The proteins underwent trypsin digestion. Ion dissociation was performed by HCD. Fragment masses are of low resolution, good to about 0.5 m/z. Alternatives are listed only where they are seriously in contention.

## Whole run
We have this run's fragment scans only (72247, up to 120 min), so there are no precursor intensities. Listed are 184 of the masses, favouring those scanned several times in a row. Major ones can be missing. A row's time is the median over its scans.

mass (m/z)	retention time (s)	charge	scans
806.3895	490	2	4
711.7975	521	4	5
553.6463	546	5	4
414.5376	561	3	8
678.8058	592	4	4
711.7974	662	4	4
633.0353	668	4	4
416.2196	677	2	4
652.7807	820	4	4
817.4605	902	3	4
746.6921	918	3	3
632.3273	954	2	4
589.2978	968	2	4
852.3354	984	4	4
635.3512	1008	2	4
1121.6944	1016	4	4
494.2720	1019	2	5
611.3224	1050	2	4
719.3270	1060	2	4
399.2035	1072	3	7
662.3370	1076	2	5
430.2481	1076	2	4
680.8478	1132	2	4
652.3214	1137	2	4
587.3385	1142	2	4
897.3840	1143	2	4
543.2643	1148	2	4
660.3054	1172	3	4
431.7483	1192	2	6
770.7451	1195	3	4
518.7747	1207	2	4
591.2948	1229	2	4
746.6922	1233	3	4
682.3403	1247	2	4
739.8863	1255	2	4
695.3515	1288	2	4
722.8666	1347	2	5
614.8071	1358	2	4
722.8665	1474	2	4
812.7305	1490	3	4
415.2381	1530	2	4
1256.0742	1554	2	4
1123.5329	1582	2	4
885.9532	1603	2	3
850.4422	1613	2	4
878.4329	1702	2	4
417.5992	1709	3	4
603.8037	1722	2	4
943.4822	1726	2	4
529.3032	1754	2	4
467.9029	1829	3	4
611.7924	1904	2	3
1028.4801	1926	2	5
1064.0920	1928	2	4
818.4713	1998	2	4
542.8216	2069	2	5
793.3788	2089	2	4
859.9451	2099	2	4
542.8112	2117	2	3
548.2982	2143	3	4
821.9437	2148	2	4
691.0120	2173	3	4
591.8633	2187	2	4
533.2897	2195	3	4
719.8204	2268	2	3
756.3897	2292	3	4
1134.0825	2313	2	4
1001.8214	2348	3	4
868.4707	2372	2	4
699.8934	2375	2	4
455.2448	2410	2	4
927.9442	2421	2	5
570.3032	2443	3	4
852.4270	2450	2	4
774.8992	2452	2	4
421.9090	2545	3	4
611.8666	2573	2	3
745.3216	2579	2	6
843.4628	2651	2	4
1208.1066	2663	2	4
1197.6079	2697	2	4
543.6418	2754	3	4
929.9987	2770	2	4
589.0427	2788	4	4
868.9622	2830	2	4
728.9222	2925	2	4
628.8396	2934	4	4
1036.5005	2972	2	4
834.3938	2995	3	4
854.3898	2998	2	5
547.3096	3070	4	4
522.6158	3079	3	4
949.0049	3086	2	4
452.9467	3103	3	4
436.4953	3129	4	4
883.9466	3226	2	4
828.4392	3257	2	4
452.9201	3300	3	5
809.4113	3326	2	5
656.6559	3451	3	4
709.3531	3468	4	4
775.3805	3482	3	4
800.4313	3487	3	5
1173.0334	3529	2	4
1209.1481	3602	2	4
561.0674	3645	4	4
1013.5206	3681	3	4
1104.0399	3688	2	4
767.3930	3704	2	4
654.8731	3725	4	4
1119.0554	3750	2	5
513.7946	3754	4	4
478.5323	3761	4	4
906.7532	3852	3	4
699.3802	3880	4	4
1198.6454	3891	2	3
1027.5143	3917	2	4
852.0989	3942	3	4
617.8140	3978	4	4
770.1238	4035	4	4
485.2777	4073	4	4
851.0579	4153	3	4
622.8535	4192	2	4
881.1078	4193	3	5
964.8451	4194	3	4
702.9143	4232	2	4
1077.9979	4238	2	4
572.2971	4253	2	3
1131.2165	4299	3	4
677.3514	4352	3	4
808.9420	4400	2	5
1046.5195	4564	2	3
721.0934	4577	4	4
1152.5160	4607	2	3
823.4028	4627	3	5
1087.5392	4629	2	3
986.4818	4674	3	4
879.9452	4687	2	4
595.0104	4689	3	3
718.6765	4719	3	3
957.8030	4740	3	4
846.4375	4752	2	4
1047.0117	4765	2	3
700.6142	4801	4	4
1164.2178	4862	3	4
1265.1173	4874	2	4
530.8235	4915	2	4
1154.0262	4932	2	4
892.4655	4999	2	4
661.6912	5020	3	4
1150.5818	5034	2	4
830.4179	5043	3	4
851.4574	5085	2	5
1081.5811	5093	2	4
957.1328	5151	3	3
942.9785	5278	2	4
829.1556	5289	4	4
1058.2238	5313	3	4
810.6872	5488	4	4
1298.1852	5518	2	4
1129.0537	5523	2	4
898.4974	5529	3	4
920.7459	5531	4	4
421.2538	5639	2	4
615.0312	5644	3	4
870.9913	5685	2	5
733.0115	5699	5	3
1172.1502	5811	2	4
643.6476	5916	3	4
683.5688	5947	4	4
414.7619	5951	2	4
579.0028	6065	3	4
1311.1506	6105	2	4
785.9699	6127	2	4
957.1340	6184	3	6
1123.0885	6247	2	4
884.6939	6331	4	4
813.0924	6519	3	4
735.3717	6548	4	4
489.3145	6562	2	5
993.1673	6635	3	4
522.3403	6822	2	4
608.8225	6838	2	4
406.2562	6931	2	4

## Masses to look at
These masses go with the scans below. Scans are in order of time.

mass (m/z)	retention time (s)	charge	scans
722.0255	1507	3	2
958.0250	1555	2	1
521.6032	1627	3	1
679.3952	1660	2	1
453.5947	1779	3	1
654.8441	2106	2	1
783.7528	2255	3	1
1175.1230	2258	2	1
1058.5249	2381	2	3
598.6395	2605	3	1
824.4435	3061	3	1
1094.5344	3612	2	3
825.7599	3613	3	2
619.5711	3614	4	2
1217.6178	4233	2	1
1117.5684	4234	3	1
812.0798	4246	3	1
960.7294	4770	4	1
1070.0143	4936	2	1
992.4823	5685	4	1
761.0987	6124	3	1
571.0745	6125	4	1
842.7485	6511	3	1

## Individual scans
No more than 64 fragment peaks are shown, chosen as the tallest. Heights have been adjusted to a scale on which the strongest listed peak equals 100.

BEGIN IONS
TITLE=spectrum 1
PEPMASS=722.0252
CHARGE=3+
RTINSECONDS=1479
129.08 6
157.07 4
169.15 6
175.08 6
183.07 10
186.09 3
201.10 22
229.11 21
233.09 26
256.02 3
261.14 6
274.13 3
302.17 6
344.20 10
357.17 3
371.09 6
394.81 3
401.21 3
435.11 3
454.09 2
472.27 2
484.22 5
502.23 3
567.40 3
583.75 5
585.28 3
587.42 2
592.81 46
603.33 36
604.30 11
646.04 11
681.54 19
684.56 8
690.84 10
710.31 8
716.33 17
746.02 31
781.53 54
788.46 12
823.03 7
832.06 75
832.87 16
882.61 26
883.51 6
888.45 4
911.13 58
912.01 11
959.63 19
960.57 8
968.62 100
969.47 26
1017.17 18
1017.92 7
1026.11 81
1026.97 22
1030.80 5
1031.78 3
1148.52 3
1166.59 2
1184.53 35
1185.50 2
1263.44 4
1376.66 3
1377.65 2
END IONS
Match: LDDGTTAESTRNN(deam)GKPALFR
P(correct): 90%
Also possible: LDDGTTAESTRN(deam)NGKPALFR (confidence 5%)
Annotated peaks (top candidate): y_18 2+ (968.62); y_19 2+ (1026.11); y_15 2+ (832.06); y_17 2+ (911.13); y_14 2+ or b_15 2+ (781.53); y_5 (603.33); y_13 2+ (746.02); y_16 2+ (882.61); a_2 (201.10); b_2 (229.11); y_18-H2O 2+ (959.63); y_12 2+ (681.54); y_19-H2O 2+ (1017.17); parent-H2O 3+ (716.33); y_7 (788.46); y_18 3+ (646.04); y_5 13C (604.30); b_3 (344.20); y_15-H2O 2+ (823.03); y_1 (175.08); b_5-H2O (484.22); y_1-H2O (157.07); y_7 2+ (394.81); b_13 (1376.66); b_5 (502.23); y_3 (435.11); b_4 (401.21); y_10 2+ (587.42); b_13 13C (1377.65)

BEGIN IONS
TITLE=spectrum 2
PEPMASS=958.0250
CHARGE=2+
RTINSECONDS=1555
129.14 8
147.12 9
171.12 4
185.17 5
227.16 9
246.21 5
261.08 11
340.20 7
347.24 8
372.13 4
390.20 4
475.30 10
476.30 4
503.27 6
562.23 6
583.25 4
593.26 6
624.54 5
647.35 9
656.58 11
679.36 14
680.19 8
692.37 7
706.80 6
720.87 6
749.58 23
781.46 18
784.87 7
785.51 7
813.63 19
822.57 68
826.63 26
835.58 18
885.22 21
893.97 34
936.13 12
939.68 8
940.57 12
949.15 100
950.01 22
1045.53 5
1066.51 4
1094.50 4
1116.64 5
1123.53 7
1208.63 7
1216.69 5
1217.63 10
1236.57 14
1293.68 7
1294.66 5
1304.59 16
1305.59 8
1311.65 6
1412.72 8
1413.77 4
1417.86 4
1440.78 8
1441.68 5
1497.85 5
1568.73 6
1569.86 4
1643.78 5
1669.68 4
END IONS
Match: VISHRVETGSGIGFGATVK
P(correct): 99%
Also possible: -
Annotated peaks: parent-H2O 2+ (949.15); b_17-H2O 2+ (826.63); b_15 2+ (749.58); b_18 2+ (885.22); b_17 2+ (835.58); y_14-H2O (1304.59); b_12 (1236.57); y_7 (679.36); y_5 (475.30); b_13 2+ (647.35); y_1 (147.12); b_14 (1440.78); y_1-H2O (129.14); y_7 13C (680.19); a_14 (1412.72); y_3 (347.24); b_13 (1293.68); b_16 2+ (784.87); b_11 (1123.53); b_6 (692.37); a_12 (1208.63); b_5 (593.26); b_14 2+ (720.87); b_16 (1568.73); b_14 13C (1441.68); b_15 (1497.85); b_13 13C (1294.66); a_2 (185.17); y_2 (246.21); y_12 (1094.50); b_10 (1066.51); y_5 13C (476.30); b_16 13C (1569.86)

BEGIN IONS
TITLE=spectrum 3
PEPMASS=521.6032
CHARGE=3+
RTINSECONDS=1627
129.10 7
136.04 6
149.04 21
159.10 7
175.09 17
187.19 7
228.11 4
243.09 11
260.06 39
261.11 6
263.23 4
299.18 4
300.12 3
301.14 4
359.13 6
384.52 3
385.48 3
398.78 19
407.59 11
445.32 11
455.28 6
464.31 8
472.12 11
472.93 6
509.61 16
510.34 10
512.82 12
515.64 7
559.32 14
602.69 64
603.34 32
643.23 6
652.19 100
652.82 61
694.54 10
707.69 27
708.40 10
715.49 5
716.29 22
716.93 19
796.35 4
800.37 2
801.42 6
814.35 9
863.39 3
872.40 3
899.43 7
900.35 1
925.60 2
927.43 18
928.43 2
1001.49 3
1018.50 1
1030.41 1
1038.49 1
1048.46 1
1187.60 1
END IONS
Match: GDSTSLREPSSANLK isolated at M+1
P(correct): 90%
Also possible: -
Annotated peaks: y_12 2+ or b_13 2+ (652.19); y_2 or b_3 (260.06); y_7 (716.29); b_11 2+ (559.32); y_2-NH3 (243.09); b_9 2+ (472.12); y_4 (445.32); b_14 2+ (708.40); y_1-H2O (129.10); y_9 (1001.49); b_10 (1030.41)

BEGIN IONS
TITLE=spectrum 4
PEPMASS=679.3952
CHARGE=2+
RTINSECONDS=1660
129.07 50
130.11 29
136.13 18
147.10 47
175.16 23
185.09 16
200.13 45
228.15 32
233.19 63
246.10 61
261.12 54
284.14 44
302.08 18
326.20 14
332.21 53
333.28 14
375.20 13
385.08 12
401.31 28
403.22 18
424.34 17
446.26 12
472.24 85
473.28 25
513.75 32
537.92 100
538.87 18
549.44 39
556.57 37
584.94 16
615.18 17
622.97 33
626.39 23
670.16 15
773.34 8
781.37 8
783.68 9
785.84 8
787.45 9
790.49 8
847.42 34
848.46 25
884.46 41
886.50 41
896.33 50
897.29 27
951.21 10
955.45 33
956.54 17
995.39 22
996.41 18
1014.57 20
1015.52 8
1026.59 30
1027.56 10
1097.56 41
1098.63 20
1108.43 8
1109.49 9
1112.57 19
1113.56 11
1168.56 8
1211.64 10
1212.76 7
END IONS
Match: LFAAAGQKVPEVK
P(correct): 99%
Also possible: -
Annotated peaks: y_4 (472.24); a_2 (233.19); y_2 (246.10); b_2 (261.12); b_3 (332.21); y_1-H2O (129.07); y_1 (147.10); y_8 (884.46); b_9 (886.50); y_11 (1097.56); y_11 2+ (549.44); y_12 2+ (622.97); y_9 (955.45); y_2-H2O (228.15); y_10 2+ (513.75); y_10 (1026.59); y_4 13C (473.28); y_11 13C (1098.63); b_11 (1112.57); b_4 (403.22); y_9 13C (956.54); parent-H2O 2+ (670.16); y_3 (375.20); a_5 (446.26); b_11 13C (1113.56); b_12 (1211.64); y_10 13C (1027.56); b_8 (787.45); b_12 13C (1212.76)

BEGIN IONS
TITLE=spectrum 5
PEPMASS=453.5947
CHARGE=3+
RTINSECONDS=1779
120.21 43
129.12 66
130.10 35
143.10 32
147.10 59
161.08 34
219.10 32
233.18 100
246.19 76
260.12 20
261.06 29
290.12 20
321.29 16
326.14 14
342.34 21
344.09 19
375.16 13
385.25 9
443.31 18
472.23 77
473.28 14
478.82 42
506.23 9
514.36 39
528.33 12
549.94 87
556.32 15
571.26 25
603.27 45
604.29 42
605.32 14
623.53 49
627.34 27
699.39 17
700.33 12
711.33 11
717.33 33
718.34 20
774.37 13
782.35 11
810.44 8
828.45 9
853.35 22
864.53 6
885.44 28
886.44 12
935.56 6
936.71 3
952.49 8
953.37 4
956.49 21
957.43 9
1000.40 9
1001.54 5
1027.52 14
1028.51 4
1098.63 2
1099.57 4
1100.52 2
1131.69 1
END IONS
Compared with scan 4, this peptide measures about 0.99 Da heavier. The peaks in common include scan 4's b_2, y_1, y_2, y_3, y_4 and y_11 2+.
Match: LFAAAGQ(deam)KVPEVK
P(correct): 98%
Also possible: -
Annotated peaks: a_2 (233.18); y_11 2+ (549.94); y_4 (472.23); y_2 (246.19); y_1-H2O (129.12); y_1 (147.10); y_12 2+ (623.53); immonium F (120.21); y_9 2+ (478.82); y_10 2+ (514.36); b_2 (261.06); y_8 (885.44); y_5 (571.26); y_9 (956.49); y_8 2+ (443.31); y_6 (699.39); y_4 13C (473.28); y_10 (1027.52); y_3 (375.16); y_8 13C (886.44); b_4-H2O (385.25); y_7 (828.45); y_9 13C (957.43); y_7-H2O (810.44); y_10 13C (1028.51); y_11 (1098.63)

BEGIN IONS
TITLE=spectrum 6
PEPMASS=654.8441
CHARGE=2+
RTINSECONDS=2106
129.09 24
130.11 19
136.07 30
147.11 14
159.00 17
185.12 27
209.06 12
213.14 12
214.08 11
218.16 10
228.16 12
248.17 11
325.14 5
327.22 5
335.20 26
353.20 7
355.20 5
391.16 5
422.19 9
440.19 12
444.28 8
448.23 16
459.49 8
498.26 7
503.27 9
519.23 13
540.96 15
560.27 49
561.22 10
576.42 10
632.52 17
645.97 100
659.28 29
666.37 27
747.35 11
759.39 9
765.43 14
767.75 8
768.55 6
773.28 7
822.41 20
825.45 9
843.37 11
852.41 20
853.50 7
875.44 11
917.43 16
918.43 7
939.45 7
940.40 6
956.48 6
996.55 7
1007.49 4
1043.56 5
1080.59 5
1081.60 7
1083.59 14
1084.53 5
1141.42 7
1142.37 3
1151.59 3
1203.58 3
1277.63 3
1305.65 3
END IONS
Match: QPSGSSVFALSTK
P(correct): 99%
Also possible: -
Annotated peaks: parent-H2O 2+ (645.97); y_6 (666.37); y_3 (335.20); y_1-H2O (129.09); y_8 (852.41); y_4 (448.23); y_11 (1083.59); y_7 (765.43); y_1 (147.11); y_5 (519.23); b_2-NH3 (209.06); b_5-NH3 (440.19); y_2 (248.17); y_7-H2O (747.35); b_9-H2O (843.37); y_8 13C (853.50); y_10 (996.55); b_4-NH3 (353.20); b_8-NH3 (773.28); y_9 (939.45); b_10-H2O (956.48); y_11 13C (1084.53); b_11-H2O (1043.56)

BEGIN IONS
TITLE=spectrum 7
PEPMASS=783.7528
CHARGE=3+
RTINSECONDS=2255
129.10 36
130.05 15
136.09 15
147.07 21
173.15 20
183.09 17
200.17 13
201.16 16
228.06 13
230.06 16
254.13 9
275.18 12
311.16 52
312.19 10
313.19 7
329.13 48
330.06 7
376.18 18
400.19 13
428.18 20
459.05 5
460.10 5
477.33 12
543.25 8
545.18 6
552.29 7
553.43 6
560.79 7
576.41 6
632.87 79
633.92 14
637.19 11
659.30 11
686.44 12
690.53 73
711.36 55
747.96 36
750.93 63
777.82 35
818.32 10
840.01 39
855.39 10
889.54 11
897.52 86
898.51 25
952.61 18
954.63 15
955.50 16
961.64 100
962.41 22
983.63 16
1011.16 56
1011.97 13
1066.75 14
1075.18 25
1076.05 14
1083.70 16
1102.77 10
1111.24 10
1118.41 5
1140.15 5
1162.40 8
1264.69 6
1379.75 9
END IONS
Match: VTQVKDLAN(deam)DGYRAIQVTTGAK
P(correct): 98%
Also possible: -
Annotated peaks: y_18 2+ (961.64); y_17 2+ (897.52); y_12 2+ (632.87); y_13 2+ (690.53); y_21 3+ (750.93); y_19 2+ (1011.16); b_20 3+ (711.36); b_3-H2O (311.16); b_3 (329.13); y_16 2+ (840.01); y_14 2+ (747.96); y_1-H2O (129.10); parent-H2O 3+ (777.82); y_20 2+ (1075.18); y_1 (147.07); a_2 (173.15); b_4 (428.18); y_18-H2O 2+ or b_9-H2O (952.61); y_4 (376.18); b_2-H2O (183.09); b_2 (201.16); immonium Y (136.09); b_20 2+ (1066.75); y_2-H2O (200.17); a_4 (400.19); y_5 (477.33); y_3 (275.18); y_7-H2O or b_19-H2O 3+ (686.44); b_8 (855.39); y_13 (1379.75); b_10 2+ (543.25); y_12 (1264.69); y_6 (576.41)

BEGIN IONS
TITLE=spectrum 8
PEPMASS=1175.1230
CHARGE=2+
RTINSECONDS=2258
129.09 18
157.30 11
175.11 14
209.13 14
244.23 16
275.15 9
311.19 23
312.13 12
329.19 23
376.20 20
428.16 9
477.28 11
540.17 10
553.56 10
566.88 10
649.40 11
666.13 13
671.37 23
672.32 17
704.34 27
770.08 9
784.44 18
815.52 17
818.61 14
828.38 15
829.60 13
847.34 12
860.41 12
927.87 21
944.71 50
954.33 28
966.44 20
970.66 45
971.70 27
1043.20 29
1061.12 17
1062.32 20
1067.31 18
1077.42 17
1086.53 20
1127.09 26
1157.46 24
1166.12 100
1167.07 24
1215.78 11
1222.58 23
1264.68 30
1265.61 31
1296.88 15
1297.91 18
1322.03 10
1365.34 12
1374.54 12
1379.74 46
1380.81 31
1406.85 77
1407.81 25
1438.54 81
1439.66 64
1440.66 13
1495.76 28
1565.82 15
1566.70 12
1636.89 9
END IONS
Same neutral mass as scan 7, in a different charge state and at about the same time. Recurring here: scan 7's b_3, b_4, y_3, y_4, y_5, y_12 and y_13.
Match: VTQVKDLAN(deam)DGYRAIQVTTGAK
P(correct): 90%
Also possible: -
Annotated peaks: parent-H2O 2+ (1166.12); y_13 (1379.74); b_9 (970.66); y_13 13C (1380.81); y_12 (1264.68); y_7 (704.34); b_9 13C (971.70); b_3 (329.19); b_6 (671.37); b_3-H2O (311.19); y_4 (376.20); b_7 (784.44); y_1-H2O (129.09); y_15 (1565.82); y_15 13C (1566.70); y_5 (477.28); y_3 (275.15); b_4 (428.16)

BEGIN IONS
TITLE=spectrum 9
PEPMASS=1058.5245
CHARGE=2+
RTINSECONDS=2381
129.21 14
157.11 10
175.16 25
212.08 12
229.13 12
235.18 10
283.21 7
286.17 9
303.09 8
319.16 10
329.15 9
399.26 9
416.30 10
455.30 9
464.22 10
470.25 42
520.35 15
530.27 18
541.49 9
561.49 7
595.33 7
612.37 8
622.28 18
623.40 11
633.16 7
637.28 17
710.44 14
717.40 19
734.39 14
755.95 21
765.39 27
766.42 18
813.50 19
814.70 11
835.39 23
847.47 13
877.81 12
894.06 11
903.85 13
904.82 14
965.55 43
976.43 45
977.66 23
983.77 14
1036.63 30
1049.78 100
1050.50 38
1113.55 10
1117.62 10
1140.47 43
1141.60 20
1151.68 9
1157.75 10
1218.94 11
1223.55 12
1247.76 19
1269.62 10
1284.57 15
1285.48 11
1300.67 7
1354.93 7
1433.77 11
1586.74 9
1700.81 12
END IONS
Match: RIAEAAWQVN(deam)ESTENIGAR
P(correct): 95%
Also possible: -
Annotated peaks: parent-H2O 2+ (1049.78); y_9 (976.43); b_10 (1140.47); b_4 (470.25); parent-NH3 2+ (1050.50); y_1 (175.16); b_10 13C (1141.60); y_5 (530.27); a_1 (129.21); y_8 (847.47); y_2-NH3 (229.13); b_15 (1700.81); y_1-H2O (157.11); y_4 (416.30); b_11 (1269.62); y_4-NH3 (399.26); b_14 (1586.74); y_3-NH3 (286.17); y_3 (303.09); b_6 (612.37); b_6-NH3 (595.33); y_12-H2O (1300.67)

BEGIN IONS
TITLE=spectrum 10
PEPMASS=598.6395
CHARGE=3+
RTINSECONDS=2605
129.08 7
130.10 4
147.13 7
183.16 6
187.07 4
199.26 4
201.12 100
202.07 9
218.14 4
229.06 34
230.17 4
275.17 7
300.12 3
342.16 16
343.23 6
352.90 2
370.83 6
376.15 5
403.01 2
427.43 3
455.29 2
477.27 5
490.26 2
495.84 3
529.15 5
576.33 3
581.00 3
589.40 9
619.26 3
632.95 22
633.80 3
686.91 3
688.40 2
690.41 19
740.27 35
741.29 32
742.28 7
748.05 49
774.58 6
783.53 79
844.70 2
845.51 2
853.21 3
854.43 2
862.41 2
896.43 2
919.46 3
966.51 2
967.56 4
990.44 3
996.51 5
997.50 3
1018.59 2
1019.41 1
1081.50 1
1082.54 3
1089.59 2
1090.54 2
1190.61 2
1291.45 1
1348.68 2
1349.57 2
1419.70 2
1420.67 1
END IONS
Compared with scan 8, the neutral mass is about 555.33 Da lighter. Shared peaks include that scan's y_3, y_4 and y_5. Moved by the same mass: that scan's b_7 to 229.06 (b_2 here).
Match: DLAN(deam)DGYRAIQVTTGAK
P(correct): 60%
Also possible: DLANDGYRAIQ(deam)VTTGAK (confidence 35%)
Annotated peaks (top candidate): a_2 (201.12); y_15 2+ (783.53); y_14 2+ (748.05); b_2 (229.06); y_12 2+ (632.95); y_13 2+ (690.41); y_1 (147.13); y_1-H2O (129.08); y_3 (275.17); y_15-H2O 2+ (774.58); y_4 (376.15); y_5 (477.27); y_2 (218.14); b_3 (300.12); y_6 (576.33); y_7 2+ (352.90); b_10 (1090.54)

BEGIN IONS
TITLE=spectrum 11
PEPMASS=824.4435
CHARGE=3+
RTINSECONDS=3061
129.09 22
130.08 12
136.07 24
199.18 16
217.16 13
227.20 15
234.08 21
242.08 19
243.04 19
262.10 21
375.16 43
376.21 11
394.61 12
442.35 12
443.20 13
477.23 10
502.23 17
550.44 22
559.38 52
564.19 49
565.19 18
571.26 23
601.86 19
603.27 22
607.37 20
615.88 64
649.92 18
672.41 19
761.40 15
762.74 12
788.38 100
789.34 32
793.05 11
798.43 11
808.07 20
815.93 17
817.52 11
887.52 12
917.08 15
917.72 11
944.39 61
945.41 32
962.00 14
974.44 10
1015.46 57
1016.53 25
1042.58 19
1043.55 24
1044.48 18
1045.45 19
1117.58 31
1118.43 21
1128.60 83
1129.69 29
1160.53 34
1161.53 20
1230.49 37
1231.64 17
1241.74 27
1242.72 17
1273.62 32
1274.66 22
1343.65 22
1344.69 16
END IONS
Match: GDFRITANQNLIIAGVPESEKAK
P(correct): 90%
Also possible: -
Annotated peaks: y_7 (788.38); y_11 (1128.60); b_11 2+ (615.88); y_9 (944.39); y_10 (1015.46); b_10 2+ (559.38); b_11 (1230.49); y_7 13C (789.34); y_9 13C (945.41); b_10 (1117.58); y_11 13C (1129.69); y_12 (1241.74); y_10 13C (1016.53); b_5-H2O or y_16 3+ (571.26); y_1-H2O (129.09); b_12 (1343.65); b_10 13C (1118.43); b_12 2+ or b_6-H2O (672.41); y_12 13C (1242.72); b_9 2+ (502.23); b_11 13C (1231.64); b_12 13C (1344.69); b_7 (761.40); y_8 (887.52); b_15 2+ (793.05)

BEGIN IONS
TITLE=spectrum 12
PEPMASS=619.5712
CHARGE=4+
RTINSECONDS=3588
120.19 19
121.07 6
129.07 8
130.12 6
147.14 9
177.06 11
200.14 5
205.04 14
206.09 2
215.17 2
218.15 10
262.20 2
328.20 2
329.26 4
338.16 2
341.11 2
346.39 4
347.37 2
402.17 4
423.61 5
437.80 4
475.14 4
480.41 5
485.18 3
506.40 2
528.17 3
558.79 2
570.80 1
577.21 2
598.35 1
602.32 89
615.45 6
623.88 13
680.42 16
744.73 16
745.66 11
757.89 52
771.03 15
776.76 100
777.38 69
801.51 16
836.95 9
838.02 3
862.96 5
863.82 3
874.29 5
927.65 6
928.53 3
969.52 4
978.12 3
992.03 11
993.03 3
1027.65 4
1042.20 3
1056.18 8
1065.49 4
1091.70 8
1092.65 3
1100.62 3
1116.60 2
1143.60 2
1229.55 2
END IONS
Match: FGGNEK(ac)QALELPRELFEEQAK
P(correct): 55%
Also possible: (ac)-FGGNEKQALELPRELFEEQAK (confidence 5%)
Annotated peaks (top candidate): y_20 3+ (776.76); b_20 3+ (777.38); y_19 3+ (757.89); immonium F (120.19); y_11 2+ (680.42); y_13 2+ (801.51); y_12 2+ (744.73); b_2 (205.04); y_10 2+ (623.88); a_2 (177.06); b_17-H2O 2+ (992.03); y_2 (218.15); y_1 (147.14); y_14 2+ (836.95); y_1-H2O (129.07); b_16-H2O 2+ (927.65); b_8 (874.29); b_15 2+ (862.96); y_2-H2O (200.14); y_3 (346.39); b_7 2+ (402.17); y_4 (475.14); b_8 2+ (437.80); b_9-H2O (969.52); b_18 2+ (1065.49); b_3 (262.20); b_10 (1116.60)

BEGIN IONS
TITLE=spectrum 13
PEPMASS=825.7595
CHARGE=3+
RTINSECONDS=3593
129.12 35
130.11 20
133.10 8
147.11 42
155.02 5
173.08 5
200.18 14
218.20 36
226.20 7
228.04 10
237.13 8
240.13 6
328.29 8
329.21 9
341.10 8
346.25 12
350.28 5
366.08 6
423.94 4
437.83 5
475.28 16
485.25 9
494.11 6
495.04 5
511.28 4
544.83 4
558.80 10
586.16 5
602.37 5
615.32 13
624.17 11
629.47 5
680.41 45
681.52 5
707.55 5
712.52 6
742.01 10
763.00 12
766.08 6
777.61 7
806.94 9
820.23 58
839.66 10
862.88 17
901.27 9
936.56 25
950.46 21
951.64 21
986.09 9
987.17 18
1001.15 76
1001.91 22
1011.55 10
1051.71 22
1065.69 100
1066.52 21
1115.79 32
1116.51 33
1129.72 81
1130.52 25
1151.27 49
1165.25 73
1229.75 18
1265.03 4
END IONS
Match: (ac)-FGGNEKQALELPRELFEEQAK
P(correct): 30%
Also possible: -
Annotated peaks: b_18 2+ (1065.69); b_19 2+ (1129.72); b_17 2+ (1001.15); b_20 2+ (1165.25); y_11 2+ (680.41); y_1 (147.11); y_2 (218.20); y_1-H2O (129.12); b_10 (1116.51); b_16 2+ (936.56); b_11 (1229.75); b_15 2+ (862.88); y_4 (475.28); y_2-H2O (200.18); y_3 (346.25); y_20 3+ (763.00); y_10 2+ (624.17); b_10 2+ (558.80); b_13 2+ (742.01); y_3-NH3 (329.21); y_15 2+ (901.27); y_3-H2O (328.29); b_8 2+ (437.83)

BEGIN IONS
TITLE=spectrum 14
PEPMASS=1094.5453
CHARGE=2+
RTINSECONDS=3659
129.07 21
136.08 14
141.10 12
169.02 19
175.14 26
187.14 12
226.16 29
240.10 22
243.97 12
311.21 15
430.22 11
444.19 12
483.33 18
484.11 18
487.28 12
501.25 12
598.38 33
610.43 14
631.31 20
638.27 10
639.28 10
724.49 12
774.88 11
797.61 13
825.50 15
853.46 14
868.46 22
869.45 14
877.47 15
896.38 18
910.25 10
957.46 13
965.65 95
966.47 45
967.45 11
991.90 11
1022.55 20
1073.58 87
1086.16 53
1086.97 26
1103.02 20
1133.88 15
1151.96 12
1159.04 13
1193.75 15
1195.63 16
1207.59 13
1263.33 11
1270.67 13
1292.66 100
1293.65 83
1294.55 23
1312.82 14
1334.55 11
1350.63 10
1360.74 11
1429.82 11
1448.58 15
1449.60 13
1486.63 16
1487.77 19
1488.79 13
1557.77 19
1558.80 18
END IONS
Match: (carb)-TNPQFAGHPFGTTVTAETLR
P(correct): 85%
Also possible: -
Annotated peaks: y_12 (1292.66); y_18 2+ (965.65); y_12 13C (1293.65); y_11 2+ (598.38); y_1 (175.14); a_8 (868.46); b_5 (631.31); y_19 2+ (1022.55); y_15 (1557.77); b_8 (896.38); b_4 (484.11); y_15 13C (1558.80); y_14 (1486.63); y_11 (1195.63); y_4-NH3 (501.25); y_13 (1429.82)

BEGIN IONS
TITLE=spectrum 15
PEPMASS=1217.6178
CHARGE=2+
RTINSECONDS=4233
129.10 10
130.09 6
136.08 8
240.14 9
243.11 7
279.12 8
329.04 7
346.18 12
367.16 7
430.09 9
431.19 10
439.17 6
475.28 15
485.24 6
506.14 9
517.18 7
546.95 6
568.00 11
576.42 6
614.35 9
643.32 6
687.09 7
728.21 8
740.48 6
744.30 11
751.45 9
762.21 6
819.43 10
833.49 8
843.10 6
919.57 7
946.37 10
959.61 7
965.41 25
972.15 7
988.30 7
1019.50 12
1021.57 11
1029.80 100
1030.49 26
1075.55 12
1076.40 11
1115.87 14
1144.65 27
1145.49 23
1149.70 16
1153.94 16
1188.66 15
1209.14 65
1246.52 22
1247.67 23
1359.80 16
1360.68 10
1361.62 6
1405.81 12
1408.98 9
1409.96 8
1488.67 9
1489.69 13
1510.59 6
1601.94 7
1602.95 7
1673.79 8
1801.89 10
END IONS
Match: FGGN(deam)EKQALELPRELFEEQAK
P(correct): 60%
Also possible: FGGNEKQ(deam)ALELPRELFEEQAK (confidence 35%)
Annotated peaks (top candidate): y_17 2+ (1029.80); y_16 2+ (965.41); y_11 (1359.80); y_9 (1149.70); y_4 (475.28); b_11 (1188.66); y_19 2+ (1115.87); y_3 (346.18); b_10 (1075.55); b_7-H2O (744.30); y_11 13C (1360.68); b_9 (946.37); y_1-H2O (129.10); y_12 (1488.67); b_5 (506.14); y_6 (751.45); b_8 (833.49); y_13 13C (1602.95); y_13 (1601.94); b_12 2+ (643.32)

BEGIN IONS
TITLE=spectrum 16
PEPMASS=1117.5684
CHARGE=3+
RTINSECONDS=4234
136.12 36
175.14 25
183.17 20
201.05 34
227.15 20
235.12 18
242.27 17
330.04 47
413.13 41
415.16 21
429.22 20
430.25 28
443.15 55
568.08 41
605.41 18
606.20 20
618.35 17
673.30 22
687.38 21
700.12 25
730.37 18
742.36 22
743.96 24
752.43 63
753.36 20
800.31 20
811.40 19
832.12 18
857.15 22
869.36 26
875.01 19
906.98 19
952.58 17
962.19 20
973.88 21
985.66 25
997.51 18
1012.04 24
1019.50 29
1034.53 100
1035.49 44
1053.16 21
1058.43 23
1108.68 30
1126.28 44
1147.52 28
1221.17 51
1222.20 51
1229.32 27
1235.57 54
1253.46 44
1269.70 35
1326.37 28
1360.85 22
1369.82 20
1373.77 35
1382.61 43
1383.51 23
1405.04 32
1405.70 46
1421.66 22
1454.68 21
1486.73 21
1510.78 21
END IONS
Match: AEEIVASNPEK(ac)YLLLQQFSNPANPEIHEK
P(correct): 30%
Also possible: -
Annotated peaks: y_9 (1034.53); y_6 (752.43); b_4 (443.15); y_11 (1235.57); b_3 (330.04); y_24 2+ (1405.70); y_9 13C (1035.49); y_12 (1382.61); y_3 (413.13); immonium Y (136.12); b_12 (1373.77); b_2 (201.05); y_19-NH3 2+ or y_19-H2O 2+ (1147.52); y_22 2+ (1326.37); b_13 2+ (743.96); b_18 2+ (1058.43); y_12 13C (1383.51); b_15 2+ (857.15); y_23-H2O 2+ (1360.85); a_4 (415.16); y_25 2+ (1454.68); y_13 (1510.78); b_12 2+ (687.38); b_13 (1486.73); b_14 2+ (800.31); y_23 2+ (1369.82); y_6 13C (753.36); y_11 2+ (618.35)

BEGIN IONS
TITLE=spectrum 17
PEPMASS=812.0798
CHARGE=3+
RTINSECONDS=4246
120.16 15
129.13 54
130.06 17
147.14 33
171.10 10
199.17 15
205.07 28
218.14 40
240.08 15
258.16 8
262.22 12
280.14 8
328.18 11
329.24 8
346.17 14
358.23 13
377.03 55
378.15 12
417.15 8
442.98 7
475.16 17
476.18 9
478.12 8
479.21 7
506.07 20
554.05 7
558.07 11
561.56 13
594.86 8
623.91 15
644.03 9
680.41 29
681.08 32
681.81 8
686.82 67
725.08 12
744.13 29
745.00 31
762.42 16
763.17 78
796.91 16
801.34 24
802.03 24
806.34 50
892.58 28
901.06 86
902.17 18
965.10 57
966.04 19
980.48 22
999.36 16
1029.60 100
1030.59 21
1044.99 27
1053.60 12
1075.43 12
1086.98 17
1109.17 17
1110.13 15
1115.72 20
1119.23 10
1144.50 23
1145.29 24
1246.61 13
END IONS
Match: FGGN(deam)EKQALELPRELFEEQAK
P(correct): 98%
Also possible: -
Annotated peaks: y_17 2+ (1029.60); y_15 2+ (901.06); y_20 3+ (763.17); y_17 3+ (686.82); y_16 2+ (965.10); b_4 (377.03); y_1-H2O (129.13); parent-H2O 3+ (806.34); y_2 (218.14); y_1 (147.14); y_12 2+ (745.00); y_11 2+ (680.41); b_2 (205.07); b_18 2+ (1044.99); y_13 2+ (801.34); b_20 2+ or y_20 2+ (1144.50); b_17 2+ (980.48); b_5 (506.07); y_19 2+ (1115.72); y_18 2+ (1086.98); y_4 (475.16); b_19 2+ (1109.17); b_7 (762.42); y_10 2+ (623.91); y_3 (346.17); y_10 (1246.61); y_18 3+ (725.08); b_10 (1075.43); b_4 13C (378.15); b_3 (262.22); y_3-H2O (328.18); b_11 2+ (594.86); a_5 (478.12); b_8 2+ (417.15)

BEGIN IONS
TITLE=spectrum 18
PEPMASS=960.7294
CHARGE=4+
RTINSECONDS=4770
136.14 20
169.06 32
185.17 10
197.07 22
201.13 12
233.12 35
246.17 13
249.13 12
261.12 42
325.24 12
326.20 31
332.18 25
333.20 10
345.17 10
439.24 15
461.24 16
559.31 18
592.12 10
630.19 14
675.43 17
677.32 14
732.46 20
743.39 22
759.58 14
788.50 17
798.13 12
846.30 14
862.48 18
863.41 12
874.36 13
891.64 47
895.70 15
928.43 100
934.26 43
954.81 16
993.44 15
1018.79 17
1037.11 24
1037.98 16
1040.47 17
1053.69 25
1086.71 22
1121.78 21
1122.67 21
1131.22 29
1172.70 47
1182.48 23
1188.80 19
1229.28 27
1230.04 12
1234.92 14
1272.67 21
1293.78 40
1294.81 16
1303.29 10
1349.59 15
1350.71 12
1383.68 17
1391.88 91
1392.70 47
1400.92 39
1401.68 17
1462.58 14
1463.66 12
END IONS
Match: FLAETDQGPVPVEITAVED(-h2o)DHVVVDGNHMLAGQNLK
P(correct): 35%
Also possible: FLAETDQGPVPVEITAVEDD(-h2o)HVVVDGNHMLAGQNLK (confidence 35%); FLAETDQGPVPVEITAVEDDHVVVD(-h2o)GNHMLAGQNLK (confidence 15%)
Annotated peaks (top candidate): y_26 3+ (928.43); y_26 2+ (1391.88); y_22 2+ (1172.70); b_2 (261.12); y_24 2+ (1293.78); a_2 (233.12); y_23 2+ (1229.28); b_3 (332.18); y_19 2+ (1037.11); y_11 (1182.48); y_7 (743.39); y_20 2+ (1086.71); b_8 (862.48); y_5 (559.31); b_10-H2O (1040.47); b_13 (1383.68); b_4 (461.24); y_9-H2O or y_28 3+ (993.44); y_6 (630.19); b_6 (677.32); y_8 (874.36); y_15 2+ (798.13); b_8 13C (863.41)

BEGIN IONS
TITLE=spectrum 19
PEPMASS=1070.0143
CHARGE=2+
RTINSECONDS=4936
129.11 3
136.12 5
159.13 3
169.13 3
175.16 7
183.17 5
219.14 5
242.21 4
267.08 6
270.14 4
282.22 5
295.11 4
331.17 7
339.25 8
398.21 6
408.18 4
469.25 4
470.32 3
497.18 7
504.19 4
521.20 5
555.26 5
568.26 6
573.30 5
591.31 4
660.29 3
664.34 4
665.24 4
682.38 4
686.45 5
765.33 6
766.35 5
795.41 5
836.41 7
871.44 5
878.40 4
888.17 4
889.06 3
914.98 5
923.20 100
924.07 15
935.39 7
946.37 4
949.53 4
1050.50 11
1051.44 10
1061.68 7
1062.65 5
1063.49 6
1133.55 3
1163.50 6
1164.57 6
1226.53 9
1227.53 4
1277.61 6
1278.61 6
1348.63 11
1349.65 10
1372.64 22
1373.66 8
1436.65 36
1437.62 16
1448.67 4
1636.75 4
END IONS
Match: YMPNGGAVAN(deam)ITLATSESWR
P(correct): 70%
Also possible: YMPN(deam)GGAVANITLATSESWR (confidence 20%)
Annotated peaks (top candidate): y_18 2+ (923.20); y_9 (1050.50); y_12 (1349.65); y_7 (836.41); y_1 (175.16); y_10 (1163.50); y_6 (765.33); a_2 (267.08); y_10 13C (1164.57); y_13 (1448.67); y_8 (949.53); y_5 (664.34); b_2 (295.11); immonium W (159.13)

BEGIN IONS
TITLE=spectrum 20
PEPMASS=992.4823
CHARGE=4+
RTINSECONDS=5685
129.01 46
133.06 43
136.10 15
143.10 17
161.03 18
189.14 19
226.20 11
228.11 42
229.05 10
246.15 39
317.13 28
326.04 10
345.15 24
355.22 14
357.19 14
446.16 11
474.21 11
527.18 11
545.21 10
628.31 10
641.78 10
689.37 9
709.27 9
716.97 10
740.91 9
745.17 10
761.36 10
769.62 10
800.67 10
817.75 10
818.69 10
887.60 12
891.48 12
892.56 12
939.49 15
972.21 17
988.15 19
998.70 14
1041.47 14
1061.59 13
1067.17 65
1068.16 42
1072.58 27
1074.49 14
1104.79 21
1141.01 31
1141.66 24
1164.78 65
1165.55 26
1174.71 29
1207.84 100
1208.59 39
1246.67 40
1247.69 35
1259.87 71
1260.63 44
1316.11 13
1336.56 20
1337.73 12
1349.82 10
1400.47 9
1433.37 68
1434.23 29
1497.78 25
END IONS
Match: STGVEASIQVKPSYGLTDSEIASMIKDSMSYAEQDVK isolated at M+2
P(correct): 90%
Also possible: -
Annotated peaks: y_33 3+ (1207.84); y_23 2+ or y_35 3+ (1259.87); y_26 2+ (1433.37); y_32 3+ (1164.78); y_1-H2O (129.01); y_2-H2O or b_3-H2O (228.11); y_2 or b_3 (246.15); y_31 3+ (1141.01); y_21 2+ (1174.71); a_4 or b_7 2+ (317.13); a_11 (1072.58); b_4 (345.15); b_2 (189.14); a_2 (161.03); y_8 (939.49); immonium Y (136.10); y_29 3+ (1074.49); y_27 3+ (998.70); a_5 (446.16); b_6-H2O (527.18); b_5 (474.21); b_8 (745.17); b_6 (545.21); y_12 (1400.47); y_6 (689.37)

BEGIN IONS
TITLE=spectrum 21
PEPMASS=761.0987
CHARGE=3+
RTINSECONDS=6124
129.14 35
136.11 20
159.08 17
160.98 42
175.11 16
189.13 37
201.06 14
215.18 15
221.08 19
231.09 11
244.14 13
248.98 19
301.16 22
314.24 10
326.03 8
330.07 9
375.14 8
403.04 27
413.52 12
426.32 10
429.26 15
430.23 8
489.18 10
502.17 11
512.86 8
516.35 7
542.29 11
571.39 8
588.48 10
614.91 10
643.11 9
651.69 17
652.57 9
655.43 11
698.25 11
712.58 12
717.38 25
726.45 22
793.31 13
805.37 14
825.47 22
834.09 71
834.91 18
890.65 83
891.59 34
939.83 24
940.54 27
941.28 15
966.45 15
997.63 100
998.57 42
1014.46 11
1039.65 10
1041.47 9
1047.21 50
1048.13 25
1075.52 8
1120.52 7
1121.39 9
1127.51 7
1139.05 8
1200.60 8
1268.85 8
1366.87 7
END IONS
Match: GMVDVIGWRLDDVVALIKGPK
P(correct): 99%
Also possible: -
Annotated peaks: y_18 2+ (997.63); y_16 2+ (890.65); y_15 2+ (834.09); y_19 2+ (1047.21); a_2 (160.98); b_2 (189.13); y_1-H2O (129.14); b_4 (403.04); y_17 2+ (940.54); y_7 (726.45); y_3 (301.16); y_8 (825.47); immonium W (159.08); y_4 (429.26); y_4 2+ (215.18); y_2 (244.14); y_8 2+ (413.52); y_13 2+ or b_20 3+ (712.58); b_5 (502.17); b_9 (1014.46); y_6 (655.43); y_5 (542.29); y_10 (1039.65); a_4 (375.14); b_10 (1127.51)

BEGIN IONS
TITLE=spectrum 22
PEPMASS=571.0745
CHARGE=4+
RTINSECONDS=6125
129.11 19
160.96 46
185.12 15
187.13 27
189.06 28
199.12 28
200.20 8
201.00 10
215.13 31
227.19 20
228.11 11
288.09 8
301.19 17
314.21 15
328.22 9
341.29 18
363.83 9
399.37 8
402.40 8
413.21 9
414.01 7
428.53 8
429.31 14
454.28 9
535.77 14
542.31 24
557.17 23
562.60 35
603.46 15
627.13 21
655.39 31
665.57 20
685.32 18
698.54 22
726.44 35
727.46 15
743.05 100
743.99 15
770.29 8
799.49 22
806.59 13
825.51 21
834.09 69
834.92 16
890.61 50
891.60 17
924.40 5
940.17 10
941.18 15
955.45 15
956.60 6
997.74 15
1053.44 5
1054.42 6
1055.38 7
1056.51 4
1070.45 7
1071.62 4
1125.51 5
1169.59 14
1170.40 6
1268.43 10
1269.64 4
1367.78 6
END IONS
Same neutral mass as scan 21, at another charge and at about the same time. Shared peaks include that scan's y_6, y_7, y_8, y_8 2+, y_15 2+, y_16 2+, y_17 2+ and y_18 2+.
Match: GMVDVIGWRLDDVVALIKGPK
P(correct): 99%
Also possible: -
Annotated peaks: y_15 2+ (834.09); y_16 2+ (890.61); a_2 (160.96); y_7 (726.44); y_6 (655.39); y_4 2+ (215.13); b_2 (189.06); y_5 (542.31); y_19 3+ (698.54); y_17 3+ (627.13); y_8 (825.51); y_2-NH3 (227.19); y_18 3+ (665.57); y_1-H2O (129.11); y_3 (301.19); y_7 13C (727.46); y_18 2+ (997.74); y_4 (429.31); y_17 2+ (940.17); y_8 2+ (413.21); y_7 2+ (363.83); y_6 2+ (328.22); b_3 (288.09)

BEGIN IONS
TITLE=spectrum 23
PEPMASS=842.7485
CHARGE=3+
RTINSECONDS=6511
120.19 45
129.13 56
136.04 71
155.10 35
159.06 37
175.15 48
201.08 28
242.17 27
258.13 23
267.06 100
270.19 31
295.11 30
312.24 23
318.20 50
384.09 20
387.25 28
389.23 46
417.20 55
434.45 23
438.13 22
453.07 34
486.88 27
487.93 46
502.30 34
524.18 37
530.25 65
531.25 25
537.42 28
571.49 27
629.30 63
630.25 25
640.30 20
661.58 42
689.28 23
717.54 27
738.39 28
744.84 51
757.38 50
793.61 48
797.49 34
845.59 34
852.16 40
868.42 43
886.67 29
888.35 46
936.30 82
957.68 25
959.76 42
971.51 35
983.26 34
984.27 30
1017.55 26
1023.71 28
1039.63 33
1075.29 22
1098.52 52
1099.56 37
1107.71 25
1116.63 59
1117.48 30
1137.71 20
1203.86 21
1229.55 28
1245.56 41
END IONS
Match: FFPGYVLVQMVM(ox)N(deam)DASWHLVR
P(correct): 55%
Also possible: FFPGYVLVQM(ox)VMN(deam)DASWHLVR (confidence 45%)
Annotated peaks (top candidate): a_2 (267.06); immonium Y (136.04); y_19 2+ (1116.63); y_9 (1098.52); y_19 3+ (744.84); y_1 (175.15); immonium F (120.19); y_7 (868.42); y_10 (1245.56); y_14 2+ (852.16); y_4 (524.18); y_9 13C (1099.56); immonium W (159.06); y_6 (797.49); y_17 2+ (1039.63); b_2 (295.11); y_3 (387.25); y_12 2+ (738.39); y_19-H2O 2+ (1107.71)

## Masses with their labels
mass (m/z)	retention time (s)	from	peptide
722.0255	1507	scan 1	LDDGTTAESTRNN(deam)GKPALFR (site uncertain)
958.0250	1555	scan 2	VISHRVETGSGIGFGATVK
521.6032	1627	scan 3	GDSTSLREPSSANLK isolated at M+1
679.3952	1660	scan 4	LFAAAGQKVPEVK
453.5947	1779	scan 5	LFAAAGQ(deam)KVPEVK
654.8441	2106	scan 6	QPSGSSVFALSTK
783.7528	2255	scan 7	VTQVKDLAN(deam)DGYRAIQVTTGAK
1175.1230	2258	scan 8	VTQVKDLAN(deam)DGYRAIQVTTGAK
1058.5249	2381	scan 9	RIAEAAWQVN(deam)ESTENIGAR
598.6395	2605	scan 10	DLAN(deam)DGYRAIQVTTGAK (site uncertain)
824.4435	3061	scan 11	GDFRITANQNLIIAGVPESEKAK
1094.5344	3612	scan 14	(carb)-TNPQFAGHPFGTTVTAETLR
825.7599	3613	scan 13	(ac)-FGGNEKQALELPRELFEEQAK (only a guess)
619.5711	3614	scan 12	FGGNEK(ac)QALELPRELFEEQAK (uncertain)
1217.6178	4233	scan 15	FGGN(deam)EKQALELPRELFEEQAK (site uncertain)
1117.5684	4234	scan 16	AEEIVASNPEK(ac)YLLLQQFSNPANPEIHEK (only a guess)
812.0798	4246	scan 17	FGGN(deam)EKQALELPRELFEEQAK
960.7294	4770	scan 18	FLAETDQGPVPVEITAVED(-h2o)DHVVVDGNHMLAGQNLK (site uncertain)
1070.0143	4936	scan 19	YMPNGGAVAN(deam)ITLATSESWR (site uncertain)
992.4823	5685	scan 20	STGVEASIQVKPSYGLTDSEIASMIKDSMSYAEQDVK isolated at M+2
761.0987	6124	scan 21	GMVDVIGWRLDDVVALIKGPK
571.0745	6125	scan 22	GMVDVIGWRLDDVVALIKGPK
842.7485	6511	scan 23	FFPGYVLVQMVM(ox)N(deam)DASWHLVR (site uncertain)